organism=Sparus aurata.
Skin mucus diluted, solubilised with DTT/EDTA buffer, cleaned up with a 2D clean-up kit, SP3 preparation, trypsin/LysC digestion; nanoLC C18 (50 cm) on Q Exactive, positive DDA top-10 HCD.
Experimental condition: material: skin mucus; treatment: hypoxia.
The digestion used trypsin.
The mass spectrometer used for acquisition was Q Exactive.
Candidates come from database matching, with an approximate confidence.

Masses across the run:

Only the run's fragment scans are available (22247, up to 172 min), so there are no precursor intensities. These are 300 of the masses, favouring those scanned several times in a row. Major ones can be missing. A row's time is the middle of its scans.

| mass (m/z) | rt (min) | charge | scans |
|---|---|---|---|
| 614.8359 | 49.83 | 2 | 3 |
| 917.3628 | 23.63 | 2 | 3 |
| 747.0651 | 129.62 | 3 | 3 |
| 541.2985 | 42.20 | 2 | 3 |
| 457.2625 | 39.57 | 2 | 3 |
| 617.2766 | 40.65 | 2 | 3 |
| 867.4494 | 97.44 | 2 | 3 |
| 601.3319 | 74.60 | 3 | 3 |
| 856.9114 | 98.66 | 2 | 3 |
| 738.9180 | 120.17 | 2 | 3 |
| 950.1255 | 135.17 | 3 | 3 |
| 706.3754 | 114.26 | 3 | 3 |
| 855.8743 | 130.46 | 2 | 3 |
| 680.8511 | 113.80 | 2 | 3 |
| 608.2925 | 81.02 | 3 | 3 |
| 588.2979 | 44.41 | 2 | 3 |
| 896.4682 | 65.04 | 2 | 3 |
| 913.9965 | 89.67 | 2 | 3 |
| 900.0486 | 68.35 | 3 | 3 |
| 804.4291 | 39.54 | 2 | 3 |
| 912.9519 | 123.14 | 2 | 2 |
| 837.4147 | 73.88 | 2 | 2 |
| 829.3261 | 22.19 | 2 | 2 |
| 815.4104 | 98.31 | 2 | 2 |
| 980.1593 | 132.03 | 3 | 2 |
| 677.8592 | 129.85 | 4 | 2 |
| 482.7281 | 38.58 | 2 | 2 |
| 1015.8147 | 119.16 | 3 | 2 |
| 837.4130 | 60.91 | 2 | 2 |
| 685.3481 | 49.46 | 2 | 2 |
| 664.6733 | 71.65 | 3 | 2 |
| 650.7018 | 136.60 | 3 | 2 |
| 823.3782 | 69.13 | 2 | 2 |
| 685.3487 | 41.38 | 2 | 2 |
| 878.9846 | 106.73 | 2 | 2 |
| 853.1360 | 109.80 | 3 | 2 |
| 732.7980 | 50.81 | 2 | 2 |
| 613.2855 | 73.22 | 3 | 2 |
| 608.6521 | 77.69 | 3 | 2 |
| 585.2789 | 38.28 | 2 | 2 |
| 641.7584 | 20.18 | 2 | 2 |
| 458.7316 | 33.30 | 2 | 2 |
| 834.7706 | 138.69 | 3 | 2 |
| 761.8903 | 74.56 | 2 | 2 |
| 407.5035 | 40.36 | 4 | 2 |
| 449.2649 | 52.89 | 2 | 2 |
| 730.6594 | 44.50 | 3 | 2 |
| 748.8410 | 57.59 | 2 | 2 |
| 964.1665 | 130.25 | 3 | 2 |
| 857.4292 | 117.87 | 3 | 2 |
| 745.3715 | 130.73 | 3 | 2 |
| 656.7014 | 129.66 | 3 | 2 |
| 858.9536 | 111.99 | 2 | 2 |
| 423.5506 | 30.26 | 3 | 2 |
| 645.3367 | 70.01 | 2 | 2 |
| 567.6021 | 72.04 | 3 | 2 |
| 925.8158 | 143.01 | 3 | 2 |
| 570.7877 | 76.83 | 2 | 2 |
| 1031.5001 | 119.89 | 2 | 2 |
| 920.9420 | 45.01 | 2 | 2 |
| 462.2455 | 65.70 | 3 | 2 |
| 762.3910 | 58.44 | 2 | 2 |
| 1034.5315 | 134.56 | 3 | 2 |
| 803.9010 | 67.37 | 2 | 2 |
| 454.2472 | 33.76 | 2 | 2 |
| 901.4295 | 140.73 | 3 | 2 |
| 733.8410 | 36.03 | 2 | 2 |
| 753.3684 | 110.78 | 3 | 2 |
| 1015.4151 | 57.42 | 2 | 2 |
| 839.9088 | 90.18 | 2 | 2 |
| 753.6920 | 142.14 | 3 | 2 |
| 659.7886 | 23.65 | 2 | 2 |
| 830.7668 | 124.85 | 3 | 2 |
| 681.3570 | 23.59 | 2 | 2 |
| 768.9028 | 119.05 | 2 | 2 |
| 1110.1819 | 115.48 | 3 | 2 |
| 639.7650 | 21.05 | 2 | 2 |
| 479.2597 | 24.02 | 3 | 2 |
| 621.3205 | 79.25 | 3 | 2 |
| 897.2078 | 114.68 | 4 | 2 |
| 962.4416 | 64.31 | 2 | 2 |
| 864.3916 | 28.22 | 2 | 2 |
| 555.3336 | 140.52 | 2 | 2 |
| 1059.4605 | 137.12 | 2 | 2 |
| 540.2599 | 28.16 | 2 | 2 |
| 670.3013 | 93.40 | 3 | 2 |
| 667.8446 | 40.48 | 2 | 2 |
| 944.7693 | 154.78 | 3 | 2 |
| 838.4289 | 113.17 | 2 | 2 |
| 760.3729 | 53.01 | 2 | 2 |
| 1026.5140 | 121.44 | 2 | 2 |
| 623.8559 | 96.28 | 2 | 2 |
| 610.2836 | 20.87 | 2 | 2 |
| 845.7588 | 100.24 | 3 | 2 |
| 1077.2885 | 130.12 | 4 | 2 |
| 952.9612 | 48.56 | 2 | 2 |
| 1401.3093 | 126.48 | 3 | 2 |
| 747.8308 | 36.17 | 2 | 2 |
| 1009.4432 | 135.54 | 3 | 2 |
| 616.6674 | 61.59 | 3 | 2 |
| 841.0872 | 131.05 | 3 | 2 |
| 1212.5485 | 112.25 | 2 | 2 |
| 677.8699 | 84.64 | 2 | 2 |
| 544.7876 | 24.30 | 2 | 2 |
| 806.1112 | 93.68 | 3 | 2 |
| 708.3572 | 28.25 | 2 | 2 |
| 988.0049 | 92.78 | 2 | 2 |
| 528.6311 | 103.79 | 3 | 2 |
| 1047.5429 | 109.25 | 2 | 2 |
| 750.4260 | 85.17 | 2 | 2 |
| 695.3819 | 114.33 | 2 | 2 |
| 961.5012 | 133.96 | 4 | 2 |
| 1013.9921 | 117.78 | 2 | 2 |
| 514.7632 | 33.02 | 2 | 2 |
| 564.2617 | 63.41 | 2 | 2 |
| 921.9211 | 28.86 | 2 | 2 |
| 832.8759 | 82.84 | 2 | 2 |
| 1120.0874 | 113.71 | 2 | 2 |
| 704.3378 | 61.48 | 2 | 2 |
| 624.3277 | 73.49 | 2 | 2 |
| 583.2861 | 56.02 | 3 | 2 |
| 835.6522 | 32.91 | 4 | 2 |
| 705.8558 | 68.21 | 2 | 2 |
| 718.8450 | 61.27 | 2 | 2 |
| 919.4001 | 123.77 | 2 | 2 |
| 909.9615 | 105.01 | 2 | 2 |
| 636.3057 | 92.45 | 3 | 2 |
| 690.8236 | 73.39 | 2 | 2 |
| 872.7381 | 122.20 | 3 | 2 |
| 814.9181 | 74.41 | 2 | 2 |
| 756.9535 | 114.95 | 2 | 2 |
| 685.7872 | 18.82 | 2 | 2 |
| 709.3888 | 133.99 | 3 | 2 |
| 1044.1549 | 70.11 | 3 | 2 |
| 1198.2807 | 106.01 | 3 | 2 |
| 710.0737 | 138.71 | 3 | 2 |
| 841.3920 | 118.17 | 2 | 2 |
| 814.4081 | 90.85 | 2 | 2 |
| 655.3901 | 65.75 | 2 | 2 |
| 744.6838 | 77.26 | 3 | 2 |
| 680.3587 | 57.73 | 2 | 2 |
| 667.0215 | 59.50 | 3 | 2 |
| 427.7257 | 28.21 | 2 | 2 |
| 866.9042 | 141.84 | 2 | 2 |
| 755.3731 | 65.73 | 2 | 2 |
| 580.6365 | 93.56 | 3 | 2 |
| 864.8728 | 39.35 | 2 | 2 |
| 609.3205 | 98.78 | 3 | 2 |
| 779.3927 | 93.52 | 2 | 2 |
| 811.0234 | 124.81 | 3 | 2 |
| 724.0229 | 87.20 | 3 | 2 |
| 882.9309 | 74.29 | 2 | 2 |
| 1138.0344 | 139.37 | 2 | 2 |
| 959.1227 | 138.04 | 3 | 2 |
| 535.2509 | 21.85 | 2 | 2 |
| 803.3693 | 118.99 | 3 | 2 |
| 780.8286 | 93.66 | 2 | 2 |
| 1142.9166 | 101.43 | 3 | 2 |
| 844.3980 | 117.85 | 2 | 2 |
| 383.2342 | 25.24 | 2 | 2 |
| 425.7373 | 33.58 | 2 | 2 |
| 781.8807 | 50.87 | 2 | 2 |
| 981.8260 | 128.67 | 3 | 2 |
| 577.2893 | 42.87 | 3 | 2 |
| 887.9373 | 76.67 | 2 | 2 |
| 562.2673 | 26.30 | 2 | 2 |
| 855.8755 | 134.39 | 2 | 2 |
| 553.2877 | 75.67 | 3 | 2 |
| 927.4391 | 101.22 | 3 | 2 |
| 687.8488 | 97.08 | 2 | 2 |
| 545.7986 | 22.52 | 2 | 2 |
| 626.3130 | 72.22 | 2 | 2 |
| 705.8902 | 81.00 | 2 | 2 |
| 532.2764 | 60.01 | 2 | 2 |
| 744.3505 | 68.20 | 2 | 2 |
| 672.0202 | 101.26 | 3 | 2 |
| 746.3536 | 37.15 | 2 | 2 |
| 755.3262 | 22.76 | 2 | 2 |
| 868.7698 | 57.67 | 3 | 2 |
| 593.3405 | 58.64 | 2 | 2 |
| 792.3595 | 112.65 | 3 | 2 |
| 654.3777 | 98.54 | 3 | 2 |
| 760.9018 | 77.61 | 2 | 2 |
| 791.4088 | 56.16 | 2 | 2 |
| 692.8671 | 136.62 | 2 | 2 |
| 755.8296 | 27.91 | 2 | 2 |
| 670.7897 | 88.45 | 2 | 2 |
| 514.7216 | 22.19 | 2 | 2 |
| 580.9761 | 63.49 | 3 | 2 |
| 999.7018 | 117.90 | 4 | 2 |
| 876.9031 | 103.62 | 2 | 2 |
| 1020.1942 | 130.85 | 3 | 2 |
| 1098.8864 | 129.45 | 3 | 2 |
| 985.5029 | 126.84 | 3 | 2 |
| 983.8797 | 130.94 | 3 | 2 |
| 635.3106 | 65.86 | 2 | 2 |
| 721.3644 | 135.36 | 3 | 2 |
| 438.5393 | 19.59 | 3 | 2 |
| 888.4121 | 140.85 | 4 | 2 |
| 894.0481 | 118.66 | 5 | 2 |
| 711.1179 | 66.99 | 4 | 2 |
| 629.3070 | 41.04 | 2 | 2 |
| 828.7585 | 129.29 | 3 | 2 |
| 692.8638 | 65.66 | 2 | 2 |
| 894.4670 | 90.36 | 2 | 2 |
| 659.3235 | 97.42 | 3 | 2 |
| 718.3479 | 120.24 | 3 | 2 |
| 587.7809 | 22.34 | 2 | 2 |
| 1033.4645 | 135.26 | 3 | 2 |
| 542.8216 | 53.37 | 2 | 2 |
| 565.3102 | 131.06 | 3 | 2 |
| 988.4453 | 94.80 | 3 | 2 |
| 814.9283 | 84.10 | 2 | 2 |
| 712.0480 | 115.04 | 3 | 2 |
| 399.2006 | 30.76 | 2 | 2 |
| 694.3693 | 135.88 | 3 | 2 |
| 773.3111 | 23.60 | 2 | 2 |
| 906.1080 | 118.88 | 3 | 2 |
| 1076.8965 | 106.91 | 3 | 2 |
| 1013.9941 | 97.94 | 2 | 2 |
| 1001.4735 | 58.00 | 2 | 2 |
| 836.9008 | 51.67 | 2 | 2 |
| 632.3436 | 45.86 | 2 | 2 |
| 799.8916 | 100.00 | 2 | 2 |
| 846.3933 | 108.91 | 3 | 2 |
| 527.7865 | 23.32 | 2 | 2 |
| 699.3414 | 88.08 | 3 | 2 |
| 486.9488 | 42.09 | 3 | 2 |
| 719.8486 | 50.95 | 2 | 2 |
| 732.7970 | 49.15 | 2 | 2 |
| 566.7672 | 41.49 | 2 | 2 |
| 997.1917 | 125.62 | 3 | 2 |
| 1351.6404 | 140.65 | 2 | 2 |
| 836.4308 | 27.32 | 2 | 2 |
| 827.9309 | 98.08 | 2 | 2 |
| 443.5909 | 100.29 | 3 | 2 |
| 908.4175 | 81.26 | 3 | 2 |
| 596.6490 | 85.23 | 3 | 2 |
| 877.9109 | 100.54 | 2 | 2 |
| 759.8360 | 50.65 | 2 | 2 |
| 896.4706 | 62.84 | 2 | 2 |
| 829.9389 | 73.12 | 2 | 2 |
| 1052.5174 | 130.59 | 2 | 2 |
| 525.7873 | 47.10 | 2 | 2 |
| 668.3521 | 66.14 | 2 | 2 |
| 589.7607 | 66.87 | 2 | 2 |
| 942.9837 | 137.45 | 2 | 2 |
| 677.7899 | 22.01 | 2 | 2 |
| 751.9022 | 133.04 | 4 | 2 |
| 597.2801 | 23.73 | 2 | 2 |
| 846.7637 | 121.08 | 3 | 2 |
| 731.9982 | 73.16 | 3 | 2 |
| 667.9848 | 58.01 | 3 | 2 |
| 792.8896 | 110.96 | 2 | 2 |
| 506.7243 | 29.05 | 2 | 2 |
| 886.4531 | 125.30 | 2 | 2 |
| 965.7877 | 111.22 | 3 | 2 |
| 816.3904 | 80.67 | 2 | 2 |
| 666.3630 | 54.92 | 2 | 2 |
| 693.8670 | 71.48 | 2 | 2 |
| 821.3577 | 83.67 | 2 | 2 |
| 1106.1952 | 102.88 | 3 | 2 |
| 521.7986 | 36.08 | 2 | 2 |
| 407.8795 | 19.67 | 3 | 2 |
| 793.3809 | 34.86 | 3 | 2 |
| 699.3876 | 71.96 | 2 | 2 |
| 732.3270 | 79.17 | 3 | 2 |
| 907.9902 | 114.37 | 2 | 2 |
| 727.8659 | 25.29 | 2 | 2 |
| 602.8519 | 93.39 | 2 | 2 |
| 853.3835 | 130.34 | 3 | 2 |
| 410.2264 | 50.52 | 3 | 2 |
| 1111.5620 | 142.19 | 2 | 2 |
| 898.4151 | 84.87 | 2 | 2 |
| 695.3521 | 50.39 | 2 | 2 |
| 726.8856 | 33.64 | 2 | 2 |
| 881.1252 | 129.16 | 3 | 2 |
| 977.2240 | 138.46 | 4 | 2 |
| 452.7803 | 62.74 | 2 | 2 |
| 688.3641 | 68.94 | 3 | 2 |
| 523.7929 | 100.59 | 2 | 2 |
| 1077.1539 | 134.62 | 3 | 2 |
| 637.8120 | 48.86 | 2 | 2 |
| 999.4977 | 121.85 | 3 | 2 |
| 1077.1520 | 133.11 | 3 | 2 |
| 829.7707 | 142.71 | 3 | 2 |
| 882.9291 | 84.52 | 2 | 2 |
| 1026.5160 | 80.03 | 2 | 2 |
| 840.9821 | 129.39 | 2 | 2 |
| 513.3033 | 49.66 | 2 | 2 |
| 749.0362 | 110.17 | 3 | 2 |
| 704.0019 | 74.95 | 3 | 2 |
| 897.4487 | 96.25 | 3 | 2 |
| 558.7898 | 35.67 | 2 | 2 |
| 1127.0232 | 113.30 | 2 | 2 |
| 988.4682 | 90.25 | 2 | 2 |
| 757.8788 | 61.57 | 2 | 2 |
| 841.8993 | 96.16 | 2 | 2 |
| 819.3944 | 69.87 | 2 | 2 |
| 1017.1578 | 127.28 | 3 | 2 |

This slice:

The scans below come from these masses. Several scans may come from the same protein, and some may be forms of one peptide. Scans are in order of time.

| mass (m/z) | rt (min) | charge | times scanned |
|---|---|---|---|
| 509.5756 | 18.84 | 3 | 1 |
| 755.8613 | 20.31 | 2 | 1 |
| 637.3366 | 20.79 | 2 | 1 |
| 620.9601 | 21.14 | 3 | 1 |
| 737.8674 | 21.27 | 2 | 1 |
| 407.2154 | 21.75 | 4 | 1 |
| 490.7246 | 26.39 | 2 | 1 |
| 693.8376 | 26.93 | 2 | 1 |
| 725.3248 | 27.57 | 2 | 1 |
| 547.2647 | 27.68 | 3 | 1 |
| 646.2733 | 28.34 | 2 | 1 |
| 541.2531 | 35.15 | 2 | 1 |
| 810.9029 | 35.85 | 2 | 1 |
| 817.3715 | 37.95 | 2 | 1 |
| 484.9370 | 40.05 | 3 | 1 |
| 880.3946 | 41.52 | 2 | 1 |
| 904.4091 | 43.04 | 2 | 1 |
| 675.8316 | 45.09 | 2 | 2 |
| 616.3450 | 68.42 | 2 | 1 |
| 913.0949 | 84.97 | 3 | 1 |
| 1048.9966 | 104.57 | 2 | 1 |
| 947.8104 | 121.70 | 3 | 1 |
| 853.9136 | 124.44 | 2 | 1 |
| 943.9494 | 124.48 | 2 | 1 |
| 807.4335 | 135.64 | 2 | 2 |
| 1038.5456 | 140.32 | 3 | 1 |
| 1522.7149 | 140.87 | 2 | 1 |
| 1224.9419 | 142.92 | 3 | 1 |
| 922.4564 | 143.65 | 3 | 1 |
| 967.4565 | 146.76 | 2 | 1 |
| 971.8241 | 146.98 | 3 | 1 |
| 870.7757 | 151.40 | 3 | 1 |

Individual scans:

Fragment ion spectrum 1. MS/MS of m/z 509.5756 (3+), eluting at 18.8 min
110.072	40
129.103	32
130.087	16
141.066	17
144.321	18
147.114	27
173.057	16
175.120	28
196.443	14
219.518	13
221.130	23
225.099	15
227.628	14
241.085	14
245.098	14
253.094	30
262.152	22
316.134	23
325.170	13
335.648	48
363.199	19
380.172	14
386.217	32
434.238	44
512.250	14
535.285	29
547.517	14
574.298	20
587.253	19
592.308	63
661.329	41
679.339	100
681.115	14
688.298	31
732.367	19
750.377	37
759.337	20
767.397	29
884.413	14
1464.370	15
Proposed sequence: M[Oxidation]PASTTTAASGTATSR
Confidence in the match: confident, 99%
Protein: Eukaryotic translation initiation factor 3 subunit L (EIF3L, A0A671XI04)
Peak labels: 679.34: y7; 592.31: y6; 434.24: y4; 661.33: y7-H2O; 750.38: y8; 688.30: b7-H2O; 535.29: y5; 175.12: y1; 316.13: b3; 262.15: y2; 574.30: y6-H2O; 759.34: b8-H2O; 587.25: b6-H2O; 363.20: y3; 732.37: y8-H2O; 245.10: b2

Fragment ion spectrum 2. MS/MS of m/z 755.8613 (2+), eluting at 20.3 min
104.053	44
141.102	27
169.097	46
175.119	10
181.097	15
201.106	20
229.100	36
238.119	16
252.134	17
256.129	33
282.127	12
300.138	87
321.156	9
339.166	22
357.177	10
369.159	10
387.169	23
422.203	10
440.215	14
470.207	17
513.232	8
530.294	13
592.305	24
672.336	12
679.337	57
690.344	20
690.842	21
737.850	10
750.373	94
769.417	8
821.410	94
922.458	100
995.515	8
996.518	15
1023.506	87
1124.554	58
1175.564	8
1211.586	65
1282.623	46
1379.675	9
Against scan 1, the neutral mass is about 16.00 Da lighter. The peaks in common include scan 1's y1, y6, y7 and y8. Moved by the same mass: that scan's b2 to 229.10, b3 to 300.14.
Proposed sequence: MPASTTTAASGTATSR
Confidence in the match: confident, 99%
Protein: Eukaryotic translation initiation factor 3 subunit L (EIF3L, A0A671XI04)
Peak labels: 922.46: y10; 750.37: y8; 821.41: y9; 1023.51: y11; 300.14: b3; 1211.59: y13; 1124.55: y12; 679.34: y7; 169.10: internal-PA; 1282.62: y14; 104.05: immonium M; 229.10: b2; 256.13: internal-PAS; 141.10: internal-PA-CO; 592.31: y6; 387.17: b4; 690.84: y15++ M+1; 201.11: a2; 690.34: y15++; 470.21: b5-H2O; 238.12: internal-PAS-H2O; 282.13: b3-H2O; 357.18: internal-PAST; 369.16: b4-H2O; 175.12: y1; 1379.68: y15

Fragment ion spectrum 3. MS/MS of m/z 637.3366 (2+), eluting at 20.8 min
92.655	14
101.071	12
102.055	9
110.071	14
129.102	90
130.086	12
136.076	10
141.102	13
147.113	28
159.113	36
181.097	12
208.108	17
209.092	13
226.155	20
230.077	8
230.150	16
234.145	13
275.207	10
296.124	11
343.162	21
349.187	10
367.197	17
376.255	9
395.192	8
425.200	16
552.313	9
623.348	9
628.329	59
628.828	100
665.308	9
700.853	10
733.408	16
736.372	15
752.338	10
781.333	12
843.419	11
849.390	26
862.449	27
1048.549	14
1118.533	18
Proposed sequence: KPGEETESLVGK
Confidence in the match: probable, 90%
Protein: Spindlin-1-like (LOC115591190, A0A671UGT7)
Peak labels: 628.83: prec-NH3++; 129.10: y1-H2O; 628.33: prec-H2O++; 147.11: y1; 862.45: y8; 226.16: b2; 733.41: y7; 130.09: y1-NH3; 102.06: immonium E; 395.19: b4-NH3
Likely interfering peptide: LNDVAGPKPTAPSSQSESK [z=3] - 234.15: y2; 343.16: b3; 665.31: y6; 752.34: y7; 849.39: y8; 1118.53: y11

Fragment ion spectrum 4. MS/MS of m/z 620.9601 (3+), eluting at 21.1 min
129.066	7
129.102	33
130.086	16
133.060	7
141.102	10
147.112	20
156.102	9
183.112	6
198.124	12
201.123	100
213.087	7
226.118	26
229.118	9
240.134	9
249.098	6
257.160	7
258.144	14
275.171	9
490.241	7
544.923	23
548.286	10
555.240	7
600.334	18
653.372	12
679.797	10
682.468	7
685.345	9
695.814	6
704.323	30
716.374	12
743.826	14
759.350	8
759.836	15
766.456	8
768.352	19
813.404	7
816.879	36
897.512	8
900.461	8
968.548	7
Proposed sequence: DIPQAEEHQQHC[Carbamidomethyl]LQK
Confidence in the match: confident, 99%
Protein: Sorting nexin (SNX5, A0A671YVH5)
Peak labels: 201.12: a2; 816.88: y13++; 129.10: y1-H2O; 704.32: y11++; 226.12: internal-PQ; 544.92: y13+++; 147.11: y1; 768.35: y12++; 130.09: y1-NH3; 759.84: y12-NH3++; 258.14: y2-NH3; 198.12: internal-PQ-CO; 548.29: y4; 685.35: y5; 275.17: y2; 229.12: b2; 759.35: y12-H2O++; 813.40: y6; 257.16: y2-H2O; 555.24: internal-PQAEE; 695.81: y11-NH3++

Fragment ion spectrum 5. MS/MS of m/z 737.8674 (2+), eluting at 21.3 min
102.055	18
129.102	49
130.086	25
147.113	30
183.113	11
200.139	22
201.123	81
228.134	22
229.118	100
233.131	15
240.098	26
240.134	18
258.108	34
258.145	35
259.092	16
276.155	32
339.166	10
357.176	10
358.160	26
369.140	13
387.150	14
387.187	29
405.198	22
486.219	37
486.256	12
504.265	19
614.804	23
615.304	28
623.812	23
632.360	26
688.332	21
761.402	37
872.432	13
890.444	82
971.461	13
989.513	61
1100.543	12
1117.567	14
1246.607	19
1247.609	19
Proposed sequence: VEEQVEEKVEEK
Confidence in the match: confident, 99%
Protein: Keratin, type II cytoskeletal 8-like (LOC115583920, A0A671XHD7) (or a close relative)
Peak labels: 229.12: b2; 890.44: y7; 201.12: a2; 989.51: y8; 129.10: y1-H2O; 486.22: b4; 761.40: y6; 258.15: y2-H2O; 258.11: internal-EQ; 276.16: y2; 147.11: y1; 387.19: y3-H2O; 615.30: y10-H2O++ M+1; 240.10: internal-EQ-H2O; 358.16: b3; 632.36: y5; 130.09: y1-NH3; 614.80: y10-H2O++; 623.81: y10++; 405.20: y3; 200.14: internal-QV-CO; 228.13: internal-QV; 688.33: y11++; 504.27: y4; 1247.61: y10 M+1; 1246.61: y10; 102.06: immonium E; 259.09: internal-EE; 387.15: internal-EEQ; 1117.57: y9; 971.46: b8; 872.43: y7-H2O; 369.14: internal-EEQ-H2O; 1100.54: y9-NH3; 486.26: y4-H2O; 357.18: internal-EQV; 339.17: internal-EQV-H2O

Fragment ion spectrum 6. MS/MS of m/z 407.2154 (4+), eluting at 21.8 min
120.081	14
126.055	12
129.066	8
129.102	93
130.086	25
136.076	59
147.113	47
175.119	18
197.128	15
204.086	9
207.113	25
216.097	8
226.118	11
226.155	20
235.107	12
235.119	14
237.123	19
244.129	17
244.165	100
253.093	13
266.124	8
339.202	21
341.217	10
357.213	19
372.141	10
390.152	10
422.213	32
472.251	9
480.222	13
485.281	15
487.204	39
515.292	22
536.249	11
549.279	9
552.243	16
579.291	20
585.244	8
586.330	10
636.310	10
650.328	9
Proposed sequence: DKLPNSQLPHHDPK
Confidence in the match: probable, 90%
Protein: Ribosomal protein S6 kinase (RPS6KA1, A0A671V8W9)
Peak labels: 244.17: y2; 129.10: y1-H2O; 147.11: y1; 487.20: internal-PHHD; 130.09: y1-NH3; 339.20: b3-H2O; 226.16: y2-H2O; 357.21: b3; 244.13: b2; 226.12: b2-H2O; 390.15: internal-HHD

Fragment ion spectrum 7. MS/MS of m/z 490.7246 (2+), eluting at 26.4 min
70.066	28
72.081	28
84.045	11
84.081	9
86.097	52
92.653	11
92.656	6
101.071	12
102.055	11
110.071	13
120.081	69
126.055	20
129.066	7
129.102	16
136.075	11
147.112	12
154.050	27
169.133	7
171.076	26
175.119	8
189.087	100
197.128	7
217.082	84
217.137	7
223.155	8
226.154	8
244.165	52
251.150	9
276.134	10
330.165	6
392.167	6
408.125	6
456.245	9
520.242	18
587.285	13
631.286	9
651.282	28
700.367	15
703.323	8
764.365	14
Proposed sequence: SELMM[Oxidation]EPK
Confidence in the match: probable, 95%
Protein: EF-hand domain-containing protein (A0A671W847)
Peak labels: 189.09: a2; 217.08: b2; 244.17: y2; 86.10: immonium L/I; 651.28: y5; 70.07: immonium P; 520.24: y4; 129.10: y1-H2O; 700.37: y6-CH4SO; 764.37: y6; 587.29: y5-CH4SO; 147.11: y1; 102.06: immonium E; 84.05: immonium E-H2O; 84.08: immonium K-NH3; 456.25: y4-CH4SO; 226.15: y2-H2O; 330.17: b3; 408.13: internal-MM[Oxidation]E; 392.17: internal-LMM[Oxidation]

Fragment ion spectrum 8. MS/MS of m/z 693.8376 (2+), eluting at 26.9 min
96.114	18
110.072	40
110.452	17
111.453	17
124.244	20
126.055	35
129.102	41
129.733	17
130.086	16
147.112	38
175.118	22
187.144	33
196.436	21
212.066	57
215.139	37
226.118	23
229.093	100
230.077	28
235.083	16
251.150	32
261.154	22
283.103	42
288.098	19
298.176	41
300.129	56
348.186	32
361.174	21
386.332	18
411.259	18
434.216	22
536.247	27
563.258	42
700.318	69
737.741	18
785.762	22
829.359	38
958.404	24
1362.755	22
Proposed sequence: LTTLEEHEMQR
Confidence in the match: confident, 99%
Protein: Spectrin beta chain (SPTBN2, A0A671YL93)
Peak labels: 700.32: y5; 563.26: y4; 298.18: b3-H2O; 110.07: immonium H; 829.36: y6; 215.14: b2; 187.14: a2; 536.25: y8++; 958.40: y7; 434.22: y3; 175.12: y1; 411.26: b4-H2O

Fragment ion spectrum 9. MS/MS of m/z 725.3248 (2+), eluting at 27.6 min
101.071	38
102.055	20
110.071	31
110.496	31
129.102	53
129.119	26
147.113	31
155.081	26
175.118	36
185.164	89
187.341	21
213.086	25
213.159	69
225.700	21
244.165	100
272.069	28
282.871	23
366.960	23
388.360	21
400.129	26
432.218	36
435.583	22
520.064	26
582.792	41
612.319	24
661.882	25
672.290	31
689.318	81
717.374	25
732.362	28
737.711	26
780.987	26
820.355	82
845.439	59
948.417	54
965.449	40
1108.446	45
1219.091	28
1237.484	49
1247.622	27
Proposed sequence: VLEC[Carbamidomethyl]QMQEQER
Confidence in the match: confident, 99%
Protein: Myosin VAb (LOC115586439, A0A671VJL4)
Peak labels: 185.16: a2; 820.36: y6; 689.32: y5; 213.16: b2; 948.42: y7; 1237.48: y9; 1108.45: y8; 101.07: immonium Q; 175.12: y1; 432.22: y3; 672.29: y5-NH3; 102.06: immonium E

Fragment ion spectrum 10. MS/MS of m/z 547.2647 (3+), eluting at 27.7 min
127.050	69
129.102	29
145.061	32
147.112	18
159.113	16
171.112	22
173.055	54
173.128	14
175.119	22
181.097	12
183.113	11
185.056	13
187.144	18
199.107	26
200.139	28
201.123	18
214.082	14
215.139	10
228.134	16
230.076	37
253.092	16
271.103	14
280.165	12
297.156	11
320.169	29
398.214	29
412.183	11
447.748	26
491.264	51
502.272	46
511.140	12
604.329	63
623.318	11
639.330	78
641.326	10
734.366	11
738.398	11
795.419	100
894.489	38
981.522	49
Proposed sequence: GDGSDNLSVGVHNNVR
Confidence in the match: confident, 99%
Protein: a variant or close relative of Si:ch211-210b2.2 (LOC115569421, A0A671TIB5)
Peak labels: 795.42: y7; 639.33: y5; 173.06: b2; 491.26: y9++; 981.52: y9; 502.27: y4; 894.49: y8; 230.08: b3; 145.06: a2; 320.17: y5++; 398.21: y7++; 200.14: internal-NL-CO; 447.75: y8++; 175.12: y1; 201.12: internal-LS; 228.13: internal-NL; 173.13: internal-LS-CO; 183.11: internal-LS-H2O; 738.40: y6; 734.37: y14++

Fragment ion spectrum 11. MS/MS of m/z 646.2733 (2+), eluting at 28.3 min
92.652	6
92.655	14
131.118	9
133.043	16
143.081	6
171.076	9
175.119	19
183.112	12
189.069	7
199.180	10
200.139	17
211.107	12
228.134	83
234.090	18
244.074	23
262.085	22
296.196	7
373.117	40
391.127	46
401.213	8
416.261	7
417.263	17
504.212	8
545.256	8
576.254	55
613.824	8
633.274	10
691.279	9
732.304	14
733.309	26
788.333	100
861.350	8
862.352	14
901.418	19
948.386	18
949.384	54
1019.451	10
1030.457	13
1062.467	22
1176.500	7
Proposed sequence: C[Carbamidomethyl]TELPDSGPC[Carbamidomethyl]R
Confidence in the match: confident, 99%
Protein: Serine peptidase inhibitor, Kunitz type 1 a (spint1a, A0A671XD07)
Peak labels: 788.33: y7; 576.25: y5; 391.13: b3; 373.12: b3-H2O; 244.07: b2-H2O; 262.09: b2; 901.42: y8; 175.12: y1; 234.09: a2; 133.04: a1; 1030.46: y9; 691.28: y6; 504.21: b4
Likely interfering peptide: INISEGNC[Carbamidomethyl]PER [z=2] - 228.13: b2; 401.21: y3; 732.30: y6; 861.35: y7; 948.39: y8

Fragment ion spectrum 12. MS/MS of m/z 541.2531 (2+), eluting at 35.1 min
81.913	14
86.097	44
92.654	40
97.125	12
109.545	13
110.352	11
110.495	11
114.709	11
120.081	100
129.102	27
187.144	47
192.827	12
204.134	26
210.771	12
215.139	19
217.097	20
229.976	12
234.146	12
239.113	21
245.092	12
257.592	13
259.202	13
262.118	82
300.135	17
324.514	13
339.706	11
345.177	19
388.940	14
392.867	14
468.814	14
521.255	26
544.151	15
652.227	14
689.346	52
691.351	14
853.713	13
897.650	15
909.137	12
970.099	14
Proposed sequence: FNMPASAESK
Confidence in the match: probable, 90%
Protein: SAP domain containing ribonucleoprotein (sarnp, A0A671UZD7)
Peak labels: 120.08: immonium F; 262.12: b2; 689.35: y7; 129.10: y1-H2O; 521.26: y5; 345.18: y7++; 300.14: internal-MPA; 245.09: b2-NH3; 234.15: y2

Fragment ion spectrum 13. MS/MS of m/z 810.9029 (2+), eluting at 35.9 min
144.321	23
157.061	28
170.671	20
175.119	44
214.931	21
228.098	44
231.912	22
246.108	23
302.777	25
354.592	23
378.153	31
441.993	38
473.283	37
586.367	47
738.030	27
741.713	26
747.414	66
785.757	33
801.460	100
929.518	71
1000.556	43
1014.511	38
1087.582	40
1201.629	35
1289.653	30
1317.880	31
Proposed sequence: SSASSNSAQSQLQGLR
Confidence in the match: confident, 99%
Protein: Translocated promoter region, nuclear basket protein (TPR, A0A671VJL2)
Peak labels: 801.46: y7; 929.52: y8; 586.37: y5; 175.12: y1; 228.10: b3-H2O; 1000.56: y9; 1087.58: y10; 473.28: y4; 1201.63: y11; 157.06: b2-H2O; 246.11: b3

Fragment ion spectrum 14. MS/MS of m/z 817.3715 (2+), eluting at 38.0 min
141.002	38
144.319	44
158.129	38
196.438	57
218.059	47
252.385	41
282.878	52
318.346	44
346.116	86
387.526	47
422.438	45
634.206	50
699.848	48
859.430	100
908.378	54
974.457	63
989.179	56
Proposed sequence: GC[Carbamidomethyl]QVQSDPIDQC[Carbamidomethyl]VK
Confidence in the match: probable, 90%
Protein: Cyanocobalamin reductase / alkylcobalamin dealkylase (MMACHC, A0A671VB24)
Peak labels: 859.43: y7; 346.12: b3; 974.46: y8; 699.85: y12-H2O++; 218.06: b2

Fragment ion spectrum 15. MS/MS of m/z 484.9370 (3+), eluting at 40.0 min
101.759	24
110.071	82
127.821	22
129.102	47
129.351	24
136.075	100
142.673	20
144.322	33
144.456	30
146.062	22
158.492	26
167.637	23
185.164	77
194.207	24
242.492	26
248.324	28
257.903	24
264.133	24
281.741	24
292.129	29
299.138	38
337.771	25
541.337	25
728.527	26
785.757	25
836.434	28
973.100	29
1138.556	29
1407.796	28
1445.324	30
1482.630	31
Proposed sequence: unknown

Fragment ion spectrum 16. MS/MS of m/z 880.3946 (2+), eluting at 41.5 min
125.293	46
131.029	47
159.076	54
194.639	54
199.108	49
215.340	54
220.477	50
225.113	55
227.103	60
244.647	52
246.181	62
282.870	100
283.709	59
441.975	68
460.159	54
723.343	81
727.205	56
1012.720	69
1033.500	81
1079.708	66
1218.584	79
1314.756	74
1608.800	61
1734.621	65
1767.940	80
Proposed sequence: DAEPEGQAEDQNMVVK
Confidence in the match: possible, 60%
Alternatives: something unlisted (possible, 40%)
Protein: Zinc finger protein 185 with LIM domain (znf185, A0A671VRK1), if the peptide is right
Peak labels: 1033.50: y9; 1218.58: y11; 246.18: y2; 159.08: a2

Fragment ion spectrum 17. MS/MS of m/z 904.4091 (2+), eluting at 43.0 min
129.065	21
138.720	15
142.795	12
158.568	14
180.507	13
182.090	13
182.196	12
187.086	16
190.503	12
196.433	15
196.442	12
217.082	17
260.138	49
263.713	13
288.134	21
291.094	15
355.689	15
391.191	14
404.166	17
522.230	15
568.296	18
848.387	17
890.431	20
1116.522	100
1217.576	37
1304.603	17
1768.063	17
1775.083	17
Proposed sequence: TWDTSTPEQSNAVESR
Confidence in the match: probable, 90%
Protein: Zinc finger protein 185 with LIM domain (znf185, A0A671VRK1)
Peak labels: 1116.52: y10; 260.14: a2; 1217.58: y11; 288.13: b2; 890.43: y8; 217.08: internal-DT; 1304.60: y12; 391.19: y3

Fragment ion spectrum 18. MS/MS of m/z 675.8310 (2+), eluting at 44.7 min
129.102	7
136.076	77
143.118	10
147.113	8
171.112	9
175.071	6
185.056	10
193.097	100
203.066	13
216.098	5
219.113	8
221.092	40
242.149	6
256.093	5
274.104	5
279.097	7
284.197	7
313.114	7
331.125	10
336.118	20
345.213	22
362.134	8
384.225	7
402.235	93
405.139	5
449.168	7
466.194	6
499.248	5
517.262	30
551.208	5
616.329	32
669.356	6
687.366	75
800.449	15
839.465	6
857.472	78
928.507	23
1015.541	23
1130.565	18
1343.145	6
Proposed sequence: GYDSAGIAVDGPTK
Confidence in the match: confident, 99%
Protein: glutamine--fructose-6-phosphate transaminase (isomerizing) (GFPT2, A0A671WFI5)
Peak labels: 193.10: a2; 402.24: y4; 857.47: y9; 136.08: immonium Y; 687.37: y7; 221.09: b2; 616.33: y6; 517.26: y5; 928.51: y10; 1015.54: y11; 345.21: y3; 336.12: b3; 1130.57: y12; 800.45: y8; 203.07: internal-DS; 185.06: internal-DS-H2O; 331.13: internal-DSAG; 143.12: internal-GI-CO; 171.11: internal-GI; 147.11: y1; 129.10: y1-H2O; 279.10: internal-YD; 384.23: y4-H2O; 284.20: internal-IAV; 669.36: y7-H2O; 242.15: internal-AGI; 175.07: internal-DS-CO; 839.47: y9-H2O; 405.14: b4-H2O; 274.10: internal-DSA; 551.21: b6; 256.09: internal-DSA-H2O; 499.25: y5-H2O; 216.10: internal-SAG

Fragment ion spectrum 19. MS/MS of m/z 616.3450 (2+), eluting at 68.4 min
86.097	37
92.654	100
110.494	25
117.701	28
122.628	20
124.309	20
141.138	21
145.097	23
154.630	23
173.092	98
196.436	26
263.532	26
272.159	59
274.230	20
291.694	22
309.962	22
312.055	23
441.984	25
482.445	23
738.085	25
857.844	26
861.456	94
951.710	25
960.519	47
Proposed sequence: TAVVTGAVMGIGR
Confidence in the match: probable, 90%
Protein: 15-hydroxyprostaglandin dehydrogenase [NAD(+)] (zgc:56585, A0A671YDM0)
Peak labels: 173.09: b2; 861.46: y9; 272.16: b3; 960.52: y10; 86.10: immonium L/I; 145.10: a2

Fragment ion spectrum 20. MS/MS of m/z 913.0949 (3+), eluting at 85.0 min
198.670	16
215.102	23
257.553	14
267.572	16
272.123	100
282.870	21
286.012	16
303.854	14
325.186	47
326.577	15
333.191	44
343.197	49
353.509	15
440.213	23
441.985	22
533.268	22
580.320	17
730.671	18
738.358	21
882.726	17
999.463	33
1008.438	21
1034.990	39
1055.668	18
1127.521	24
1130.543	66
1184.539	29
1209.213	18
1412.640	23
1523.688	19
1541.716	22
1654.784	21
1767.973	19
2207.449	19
Proposed sequence: VDGVNGQADDLIESGHPENASVAEWK
Confidence in the match: possible, 60%
Alternatives: something unlisted (possible, 40%)
Protein: Spectrin beta chain (SPTBN2, A0A671YL93), if the peptide is right
Peak labels: 272.12: b3; 1130.54: y10; 333.19: y2; 215.10: b2; 533.27: y4

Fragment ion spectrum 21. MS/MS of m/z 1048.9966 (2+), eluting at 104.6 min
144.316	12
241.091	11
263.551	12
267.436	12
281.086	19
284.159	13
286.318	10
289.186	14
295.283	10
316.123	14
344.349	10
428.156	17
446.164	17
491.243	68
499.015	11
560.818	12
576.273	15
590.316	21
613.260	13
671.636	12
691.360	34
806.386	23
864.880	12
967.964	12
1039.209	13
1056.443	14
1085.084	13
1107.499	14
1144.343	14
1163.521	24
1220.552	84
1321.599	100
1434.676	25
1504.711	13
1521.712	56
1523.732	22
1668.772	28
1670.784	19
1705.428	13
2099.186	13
Proposed sequence: IGNGSFSLTGGNWDTVSDAAK
Confidence in the match: confident, 99%
Protein: Ribosomal protein S6 kinase (RPS6KA1, A0A671V8W9)
Peak labels: 1321.60: y13; 1220.55: y12; 491.24: y5; 1521.71: y15; 691.36: y7; 1668.77: y16; 1434.68: y14; 1163.52: y11; 806.39: y8; 590.32: y6; 576.27: b6; 316.12: internal-GNGS; 289.19: y3

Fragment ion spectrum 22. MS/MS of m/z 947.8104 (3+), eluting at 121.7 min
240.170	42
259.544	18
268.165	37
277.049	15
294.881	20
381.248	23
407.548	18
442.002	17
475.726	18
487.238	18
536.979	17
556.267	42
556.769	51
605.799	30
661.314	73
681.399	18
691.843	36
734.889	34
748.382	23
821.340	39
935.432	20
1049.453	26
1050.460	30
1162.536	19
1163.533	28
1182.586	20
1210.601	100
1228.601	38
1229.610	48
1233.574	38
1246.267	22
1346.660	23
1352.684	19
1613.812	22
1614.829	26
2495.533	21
Proposed sequence: [Gln->pyro-Glu]-QVASHAGLHSASVPGILALDLC[Carbamidomethyl]PSDTNK
Confidence in the match: probable, 90%
Protein: Pre-mRNA-processing factor 19 (PRPF19, A0A671WYI7)
Peak labels: 1210.60: b13-H2O; 661.31: y6; 556.77: b12-H2O++ M+1; 1229.61: b13 M+1; 556.27: b12-H2O++; 821.34: y7; 1233.57: y11; 1228.60: b13; 268.17: internal-PGI; 691.84: b15++; 1050.46: y9 M+1; 605.80: b13-H2O++; 1049.45: y9; 381.25: internal-PGIL; 748.38: b16++; 1346.66: y12; 1613.81: y15; 1162.54: y10

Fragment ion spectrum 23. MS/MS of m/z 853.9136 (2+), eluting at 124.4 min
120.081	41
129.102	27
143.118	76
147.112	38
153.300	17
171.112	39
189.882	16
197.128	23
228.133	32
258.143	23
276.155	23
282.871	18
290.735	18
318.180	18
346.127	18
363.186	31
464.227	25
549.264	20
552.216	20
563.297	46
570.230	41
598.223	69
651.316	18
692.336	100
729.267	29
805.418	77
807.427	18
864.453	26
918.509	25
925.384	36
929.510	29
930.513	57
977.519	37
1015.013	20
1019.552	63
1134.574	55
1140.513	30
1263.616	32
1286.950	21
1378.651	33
Proposed sequence: GLGTDEDTLIEVMASR
Confidence in the match: confident, 99%
Protein: Annexin (ANXA1, A0A671W6F6)
Peak labels: 692.34: y6; 805.42: y7; 143.12: a2; 1019.55: y9; 1134.57: y10; 563.30: y5; 171.11: b2; 1378.65: y12; 228.13: b3; 1263.62: y11; 464.23: y4; 918.51: y8

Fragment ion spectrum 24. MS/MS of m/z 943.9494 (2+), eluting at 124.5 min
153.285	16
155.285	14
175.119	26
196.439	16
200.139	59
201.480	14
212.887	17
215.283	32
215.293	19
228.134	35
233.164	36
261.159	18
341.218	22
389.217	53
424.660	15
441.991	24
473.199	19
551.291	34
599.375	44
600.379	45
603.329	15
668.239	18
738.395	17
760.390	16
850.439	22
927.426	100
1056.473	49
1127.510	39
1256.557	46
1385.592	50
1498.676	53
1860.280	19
Proposed sequence: LFQLEEAEGGFDQFTR
Confidence in the match: confident, 99%
Protein: 1,4-alpha-glucan branching enzyme (GBE1, A0A671V463)
Peak labels: 927.43: y8; 389.22: b3; 1498.68: y13; 1385.59: y12; 1056.47: y9; 1256.56: y11; 1127.51: y10; 233.16: a2; 551.29: y4; 175.12: y1; 261.16: b2; 760.39: b6

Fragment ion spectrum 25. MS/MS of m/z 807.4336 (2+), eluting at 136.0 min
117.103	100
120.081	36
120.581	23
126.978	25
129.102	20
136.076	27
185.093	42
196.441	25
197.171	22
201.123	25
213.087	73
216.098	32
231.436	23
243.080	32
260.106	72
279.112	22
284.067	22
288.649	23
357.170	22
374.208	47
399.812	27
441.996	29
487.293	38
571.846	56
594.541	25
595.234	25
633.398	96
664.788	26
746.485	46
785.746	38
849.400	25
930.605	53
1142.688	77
Proposed sequence: VC[Carbamidomethyl]PDPDALLPYLIK
Confidence in the match: probable, 90%
Protein: Si:ch211-210b2.2 (LOC115569421, A0A671TIB5)
Peak labels: 633.40: y5; 1142.69: y10; 260.11: b2; 571.85: y10++; 930.61: y8; 374.21: internal-LPY; 746.49: y6; 487.29: internal-LLPY; 136.08: immonium Y; 129.10: y1-H2O

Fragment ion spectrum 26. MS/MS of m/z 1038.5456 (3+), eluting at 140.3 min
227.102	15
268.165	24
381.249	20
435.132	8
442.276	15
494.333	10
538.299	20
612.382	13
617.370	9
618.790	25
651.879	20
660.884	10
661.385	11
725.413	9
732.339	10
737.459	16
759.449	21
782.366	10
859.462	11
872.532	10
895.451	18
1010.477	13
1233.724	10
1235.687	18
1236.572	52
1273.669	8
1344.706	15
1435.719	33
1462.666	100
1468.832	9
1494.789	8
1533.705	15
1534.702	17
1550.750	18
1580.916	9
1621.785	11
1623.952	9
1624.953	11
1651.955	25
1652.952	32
Proposed sequence: PAVLISRPQTGLSFLAPEPEDLEDLYSR
Confidence in the match: probable, 90%
Protein: 26S proteasome regulatory subunit 6B (PSMC4, A0A671Y2M8)
Peak labels: 1462.67: y12; 1236.57: y10; 1652.95: b16 M+1; 1651.96: b16; 618.79: y10++; 268.17: b3; 651.88: b13-H2O++; 538.30: y4; 381.25: b4; 895.45: y7; 1534.70: y13 M+1; 737.46: b7; 227.10: internal-PE; 1533.71: y13; 1010.48: y8; 661.39: b13++ M+1; 1624.95: a16 M+1; 782.37: y6; 494.33: b5; 1233.72: b12; 660.88: b13++; 1580.92: b15; 617.37: b12++; 725.41: b14-H2O++; 1623.95: a16

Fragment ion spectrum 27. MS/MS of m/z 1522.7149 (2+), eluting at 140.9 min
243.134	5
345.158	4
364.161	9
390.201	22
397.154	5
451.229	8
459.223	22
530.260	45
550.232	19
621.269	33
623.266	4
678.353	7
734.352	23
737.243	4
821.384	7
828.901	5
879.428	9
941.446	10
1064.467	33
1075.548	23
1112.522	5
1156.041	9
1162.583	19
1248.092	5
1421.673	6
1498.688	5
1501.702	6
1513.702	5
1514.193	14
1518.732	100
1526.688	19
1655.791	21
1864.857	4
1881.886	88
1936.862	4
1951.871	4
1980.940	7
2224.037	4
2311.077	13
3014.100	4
Proposed sequence: [Acetyl]-SLFC[Carbamidomethyl]AISNEVPEHPC[Carbamidomethyl]VSPVSNQVFER
Confidence in the match: confident, 99%
Protein: Pre-mRNA-processing factor 19 (PRPF19, A0A671WYI7)
Peak labels: 1518.73: y13; 1881.89: y16; 621.27: b5; 1064.47: b9; 734.35: b6; 1075.55: y9; 390.20: b3; 1655.79: y14; 550.23: b4; 1526.69: b13; 1162.58: y10; 1514.19: prec-NH3++; 2311.08: y20; 941.45: y16++; 364.16: internal-PEH; 879.43: y7; 1156.04: y20++; 451.23: y3; 821.38: b7; 678.35: y5; 1980.94: y17; 1421.67: y12; 1501.70: y13-NH3; 1498.69: a13; 1112.52: y19++; 243.13: b2; 1513.70: prec-H2O++; 2224.04: y19; 1951.87: b17-H2O; 345.16: internal-C[Carbamidomethyl]AI

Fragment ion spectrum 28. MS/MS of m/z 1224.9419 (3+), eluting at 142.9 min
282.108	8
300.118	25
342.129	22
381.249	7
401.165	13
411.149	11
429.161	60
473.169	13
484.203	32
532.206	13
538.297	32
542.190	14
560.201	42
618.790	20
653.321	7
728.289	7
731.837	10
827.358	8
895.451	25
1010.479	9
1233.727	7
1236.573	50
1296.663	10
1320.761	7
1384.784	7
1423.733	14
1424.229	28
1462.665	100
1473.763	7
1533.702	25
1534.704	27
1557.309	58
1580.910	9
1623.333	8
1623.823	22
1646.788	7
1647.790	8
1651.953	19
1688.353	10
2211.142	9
Against scan 26, the neutral mass is about 559.19 Da heavier. Recurring here: scan 26's y4, y7, y8, y10, y10++, y12 and y13. Shifted by that mass: scan 26's b3 to 827.36 (b8 here), b7 to 1296.66 (b12 here), b16 to 2211.14 (b21 here).
Proposed sequence: SPDEMPAVLISRPQTGLSFLAPEPEDLEDLYSR
Confidence in the match: probable, 90%
Protein: 26S proteasome regulatory subunit 6B (PSMC4, A0A671Y2M8)
Peak labels: 1462.67: y12; 429.16: b4; 1557.31: y28++; 1236.57: y10; 560.20: b5; 538.30: y4; 1424.23: y25++ M+1; 1534.70: y13 M+1; 895.45: y7; 300.12: b3; 1533.70: y13; 342.13: internal-PDE; 618.79: y10++; 542.19: b5-H2O; 1423.73: y25++; 473.17: internal-PDEM; 532.21: a5; 401.17: a4; 411.15: b4-H2O; 731.84: y12++; 1296.66: b12; 1010.48: y8; 2211.14: b21; 1647.79: y14 M+1; 827.36: b8; 282.11: b3-H2O; 653.32: y5; 1646.79: y14; 381.25: internal-PAVL; 728.29: b7

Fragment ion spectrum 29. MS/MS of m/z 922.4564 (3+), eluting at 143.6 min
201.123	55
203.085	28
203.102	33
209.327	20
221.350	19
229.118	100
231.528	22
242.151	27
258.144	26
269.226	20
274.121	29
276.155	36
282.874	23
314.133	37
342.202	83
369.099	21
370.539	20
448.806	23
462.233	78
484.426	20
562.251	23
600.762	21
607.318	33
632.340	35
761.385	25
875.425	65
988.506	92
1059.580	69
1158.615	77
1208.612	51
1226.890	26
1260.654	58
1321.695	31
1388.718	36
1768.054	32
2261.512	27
Proposed sequence: TTETFGGIDILC[Carbamidomethyl]NNAGILNEGLWEK
Confidence in the match: probable, 90%
Protein: 15-hydroxyprostaglandin dehydrogenase [NAD(+)] (zgc:56585, A0A671YDM0)
Peak labels: 988.51: y8; 462.23: y3; 1158.62: y10; 875.43: y7; 1208.61: y22-H2O++; 314.13: b3-H2O; 276.16: y2; 632.34: y5; 203.10: b2; 274.12: internal-LC[Carbamidomethyl]; 242.15: internal-AGI; 258.14: y2-H2O; 761.39: y6; 562.25: b5-H2O
Likely interfering peptide: DIILQSNPLLEAFGNAK [z=2] - 229.12: b2; 342.20: b3; 607.32: y6; 1059.58: y10; 1260.65: y12; 1388.72: y13

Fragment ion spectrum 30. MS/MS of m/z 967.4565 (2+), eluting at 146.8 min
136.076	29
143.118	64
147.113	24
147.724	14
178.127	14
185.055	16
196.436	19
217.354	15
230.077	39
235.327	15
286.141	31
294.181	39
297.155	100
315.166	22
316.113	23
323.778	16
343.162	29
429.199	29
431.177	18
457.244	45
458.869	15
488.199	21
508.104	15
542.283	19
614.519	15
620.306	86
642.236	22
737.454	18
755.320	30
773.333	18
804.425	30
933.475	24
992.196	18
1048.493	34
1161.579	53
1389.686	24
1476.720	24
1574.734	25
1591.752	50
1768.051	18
Proposed sequence: GDGIDSDIIDEAIYYFK
Confidence in the match: confident, 99%
Protein: Actin-related protein 2/3 complex subunit 3 (ARPC3, A0A671XAU3)
Peak labels: 620.31: y4; 1161.58: y9; 1591.75: y13; 457.24: y3; 230.08: b3; 294.18: y2; 1048.49: y8; 286.14: internal-DGI; 755.32: b8-H2O; 804.43: y6; 136.08: immonium Y; 429.20: internal-IDEA; 343.16: b4; 1574.73: y13-NH3; 1476.72: y12; 147.11: y1; 1389.69: y11; 933.48: y7; 316.11: internal-DEA; 642.24: b7-H2O; 315.17: a4; 431.18: internal-IDSD; 773.33: b8

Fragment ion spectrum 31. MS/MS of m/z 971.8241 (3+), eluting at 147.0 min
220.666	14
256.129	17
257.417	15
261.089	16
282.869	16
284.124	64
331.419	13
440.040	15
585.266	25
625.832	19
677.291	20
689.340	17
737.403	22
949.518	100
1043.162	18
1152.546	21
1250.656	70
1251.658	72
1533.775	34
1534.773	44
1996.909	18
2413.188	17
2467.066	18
Proposed sequence: EMYTLGITNFPIPGEPGFPLNAMYIK
Confidence in the match: possible, 60%
Alternatives: something unlisted (possible, 40%)
Protein: Actin-related protein 2/3 complex subunit 3 (ARPC3, A0A671XAU3), if the peptide is right
Peak labels: 949.52: y8; 1251.66: y11 M+1; 1250.66: y11; 284.12: internal-PGE; 1534.77: b14; 1533.78: y14; 585.27: internal-PGEPGF; 1152.55: b10-H2O; 677.29: b6-H2O; 625.83: y11++; 261.09: b2

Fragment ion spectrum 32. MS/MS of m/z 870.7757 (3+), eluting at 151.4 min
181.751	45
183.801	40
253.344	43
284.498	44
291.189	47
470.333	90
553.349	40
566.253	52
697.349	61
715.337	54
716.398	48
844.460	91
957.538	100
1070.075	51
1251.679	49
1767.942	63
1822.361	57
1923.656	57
Proposed sequence: [Acetyl]-AEPGDNVTIPEFNNLLQMDPLLK
Confidence in the match: possible, 60%
Alternatives: something unlisted (possible, 40%)
Protein: 1,4-alpha-glucan branching enzyme (GBE1, A0A671V463), if the peptide is right
Peak labels: 957.54: y8; 844.46: y7; 470.33: y4; 1767.94: y15-NH3; 715.34: internal-PEFNNL; 716.40: y6

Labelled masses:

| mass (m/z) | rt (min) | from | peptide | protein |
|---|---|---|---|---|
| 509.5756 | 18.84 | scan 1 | M[Oxidation]PASTTTAASGTATSR | EIF3L |
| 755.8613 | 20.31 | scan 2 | MPASTTTAASGTATSR | EIF3L |
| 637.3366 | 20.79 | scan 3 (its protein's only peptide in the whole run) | KPGEETESLVGK | Spindlin-1-like (A0A671UGT7) (rests on one peptide) |
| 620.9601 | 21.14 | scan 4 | DIPQAEEHQQHC[Carbamidomethyl]LQK | SNX5 |
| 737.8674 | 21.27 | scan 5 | VEEQVEEKVEEK | Keratin, type II cytoskeletal 8-like (A0A671XHD7) (or a close relative) |
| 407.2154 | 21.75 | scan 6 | DKLPNSQLPHHDPK | RPS6KA1 |
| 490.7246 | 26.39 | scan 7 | SELMM[Oxidation]EPK | EF-hand domain-containing protein (A0A671W847) |
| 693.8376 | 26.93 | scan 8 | LTTLEEHEMQR | SPTBN2 |
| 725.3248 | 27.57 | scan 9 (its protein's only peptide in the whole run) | VLEC[Carbamidomethyl]QMQEQER | Myosin VAb (A0A671VJL4) (rests on one peptide) |
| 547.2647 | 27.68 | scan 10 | GDGSDNLSVGVHNNVR | a variant or close relative of Si:ch211-210b2.2 (A0A671TIB5) |
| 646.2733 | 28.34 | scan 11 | C[Carbamidomethyl]TELPDSGPC[Carbamidomethyl]R | spint1a |
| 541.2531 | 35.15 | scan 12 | FNMPASAESK | sarnp |
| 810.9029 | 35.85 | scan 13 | SSASSNSAQSQLQGLR | TPR |
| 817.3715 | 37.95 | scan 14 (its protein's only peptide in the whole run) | GC[Carbamidomethyl]QVQSDPIDQC[Carbamidomethyl]VK | MMACHC (rests on one peptide) |
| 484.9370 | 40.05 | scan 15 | not assigned | - |
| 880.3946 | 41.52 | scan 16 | DAEPEGQAEDQNMVVK (uncertain) | znf185, if the peptide is right |
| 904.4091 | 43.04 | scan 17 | TWDTSTPEQSNAVESR | znf185 |
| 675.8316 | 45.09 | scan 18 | GYDSAGIAVDGPTK | GFPT2 |
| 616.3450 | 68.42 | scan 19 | TAVVTGAVMGIGR | 15-hydroxyprostaglandin dehydrogenase [NAD(+)] (A0A671YDM0) |
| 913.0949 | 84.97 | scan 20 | VDGVNGQADDLIESGHPENASVAEWK (uncertain) | SPTBN2, if the peptide is right |
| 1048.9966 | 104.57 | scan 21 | IGNGSFSLTGGNWDTVSDAAK | RPS6KA1 |
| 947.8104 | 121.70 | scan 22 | [Gln->pyro-Glu]-QVASHAGLHSASVPGILALDLC[Carbamidomethyl]PSDTNK | PRPF19 |
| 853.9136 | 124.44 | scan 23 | GLGTDEDTLIEVMASR | ANXA1 |
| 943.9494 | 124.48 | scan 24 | LFQLEEAEGGFDQFTR | GBE1 |
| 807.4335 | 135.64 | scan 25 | VC[Carbamidomethyl]PDPDALLPYLIK | Si:ch211-210b2.2 (A0A671TIB5) |
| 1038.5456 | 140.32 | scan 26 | PAVLISRPQTGLSFLAPEPEDLEDLYSR | PSMC4 |
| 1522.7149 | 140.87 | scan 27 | [Acetyl]-SLFC[Carbamidomethyl]AISNEVPEHPC[Carbamidomethyl]VSPVSNQVFER | PRPF19 |
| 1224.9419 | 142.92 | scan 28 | SPDEMPAVLISRPQTGLSFLAPEPEDLEDLYSR | PSMC4 |
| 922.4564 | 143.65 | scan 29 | TTETFGGIDILC[Carbamidomethyl]NNAGILNEGLWEK | 15-hydroxyprostaglandin dehydrogenase [NAD(+)] (A0A671YDM0) |
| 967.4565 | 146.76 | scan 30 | GDGIDSDIIDEAIYYFK | ARPC3 |
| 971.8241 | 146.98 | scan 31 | EMYTLGITNFPIPGEPGFPLNAMYIK (uncertain) | ARPC3, if the peptide is right |
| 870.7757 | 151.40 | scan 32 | [Acetyl]-AEPGDNVTIPEFNNLLQMDPLLK (uncertain) | GBE1, if the peptide is right |

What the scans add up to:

- Scans 6 and 21: 2 peptides of Ribosomal protein S6 kinase (RPS6KA1, A0A671V8W9). These scans cover residues 647-667 and 697-710 of its 753 residues.
- Scans 10 and 25: 2 peptides of Si:ch211-210b2.2 (LOC115569421, A0A671TIB5) or of its close relatives.
- Scans 19 and 29: 2 peptides of 15-hydroxyprostaglandin dehydrogenase [NAD(+)] (zgc:56585, A0A671YDM0). These scans cover residues 68-80 and 139-163 of its 318 residues.
- Scans 22 and 27: 2 peptides of Pre-mRNA-processing factor 19 (PRPF19, A0A671WYI7). These scans cover residues 2-27 and 210-237 of its 505 residues.
- Scans 26 and 28: 2 peptides of 26S proteasome regulatory subunit 6B (PSMC4, A0A671Y2M8). These scans cover residues 10-42 of its 417 residues.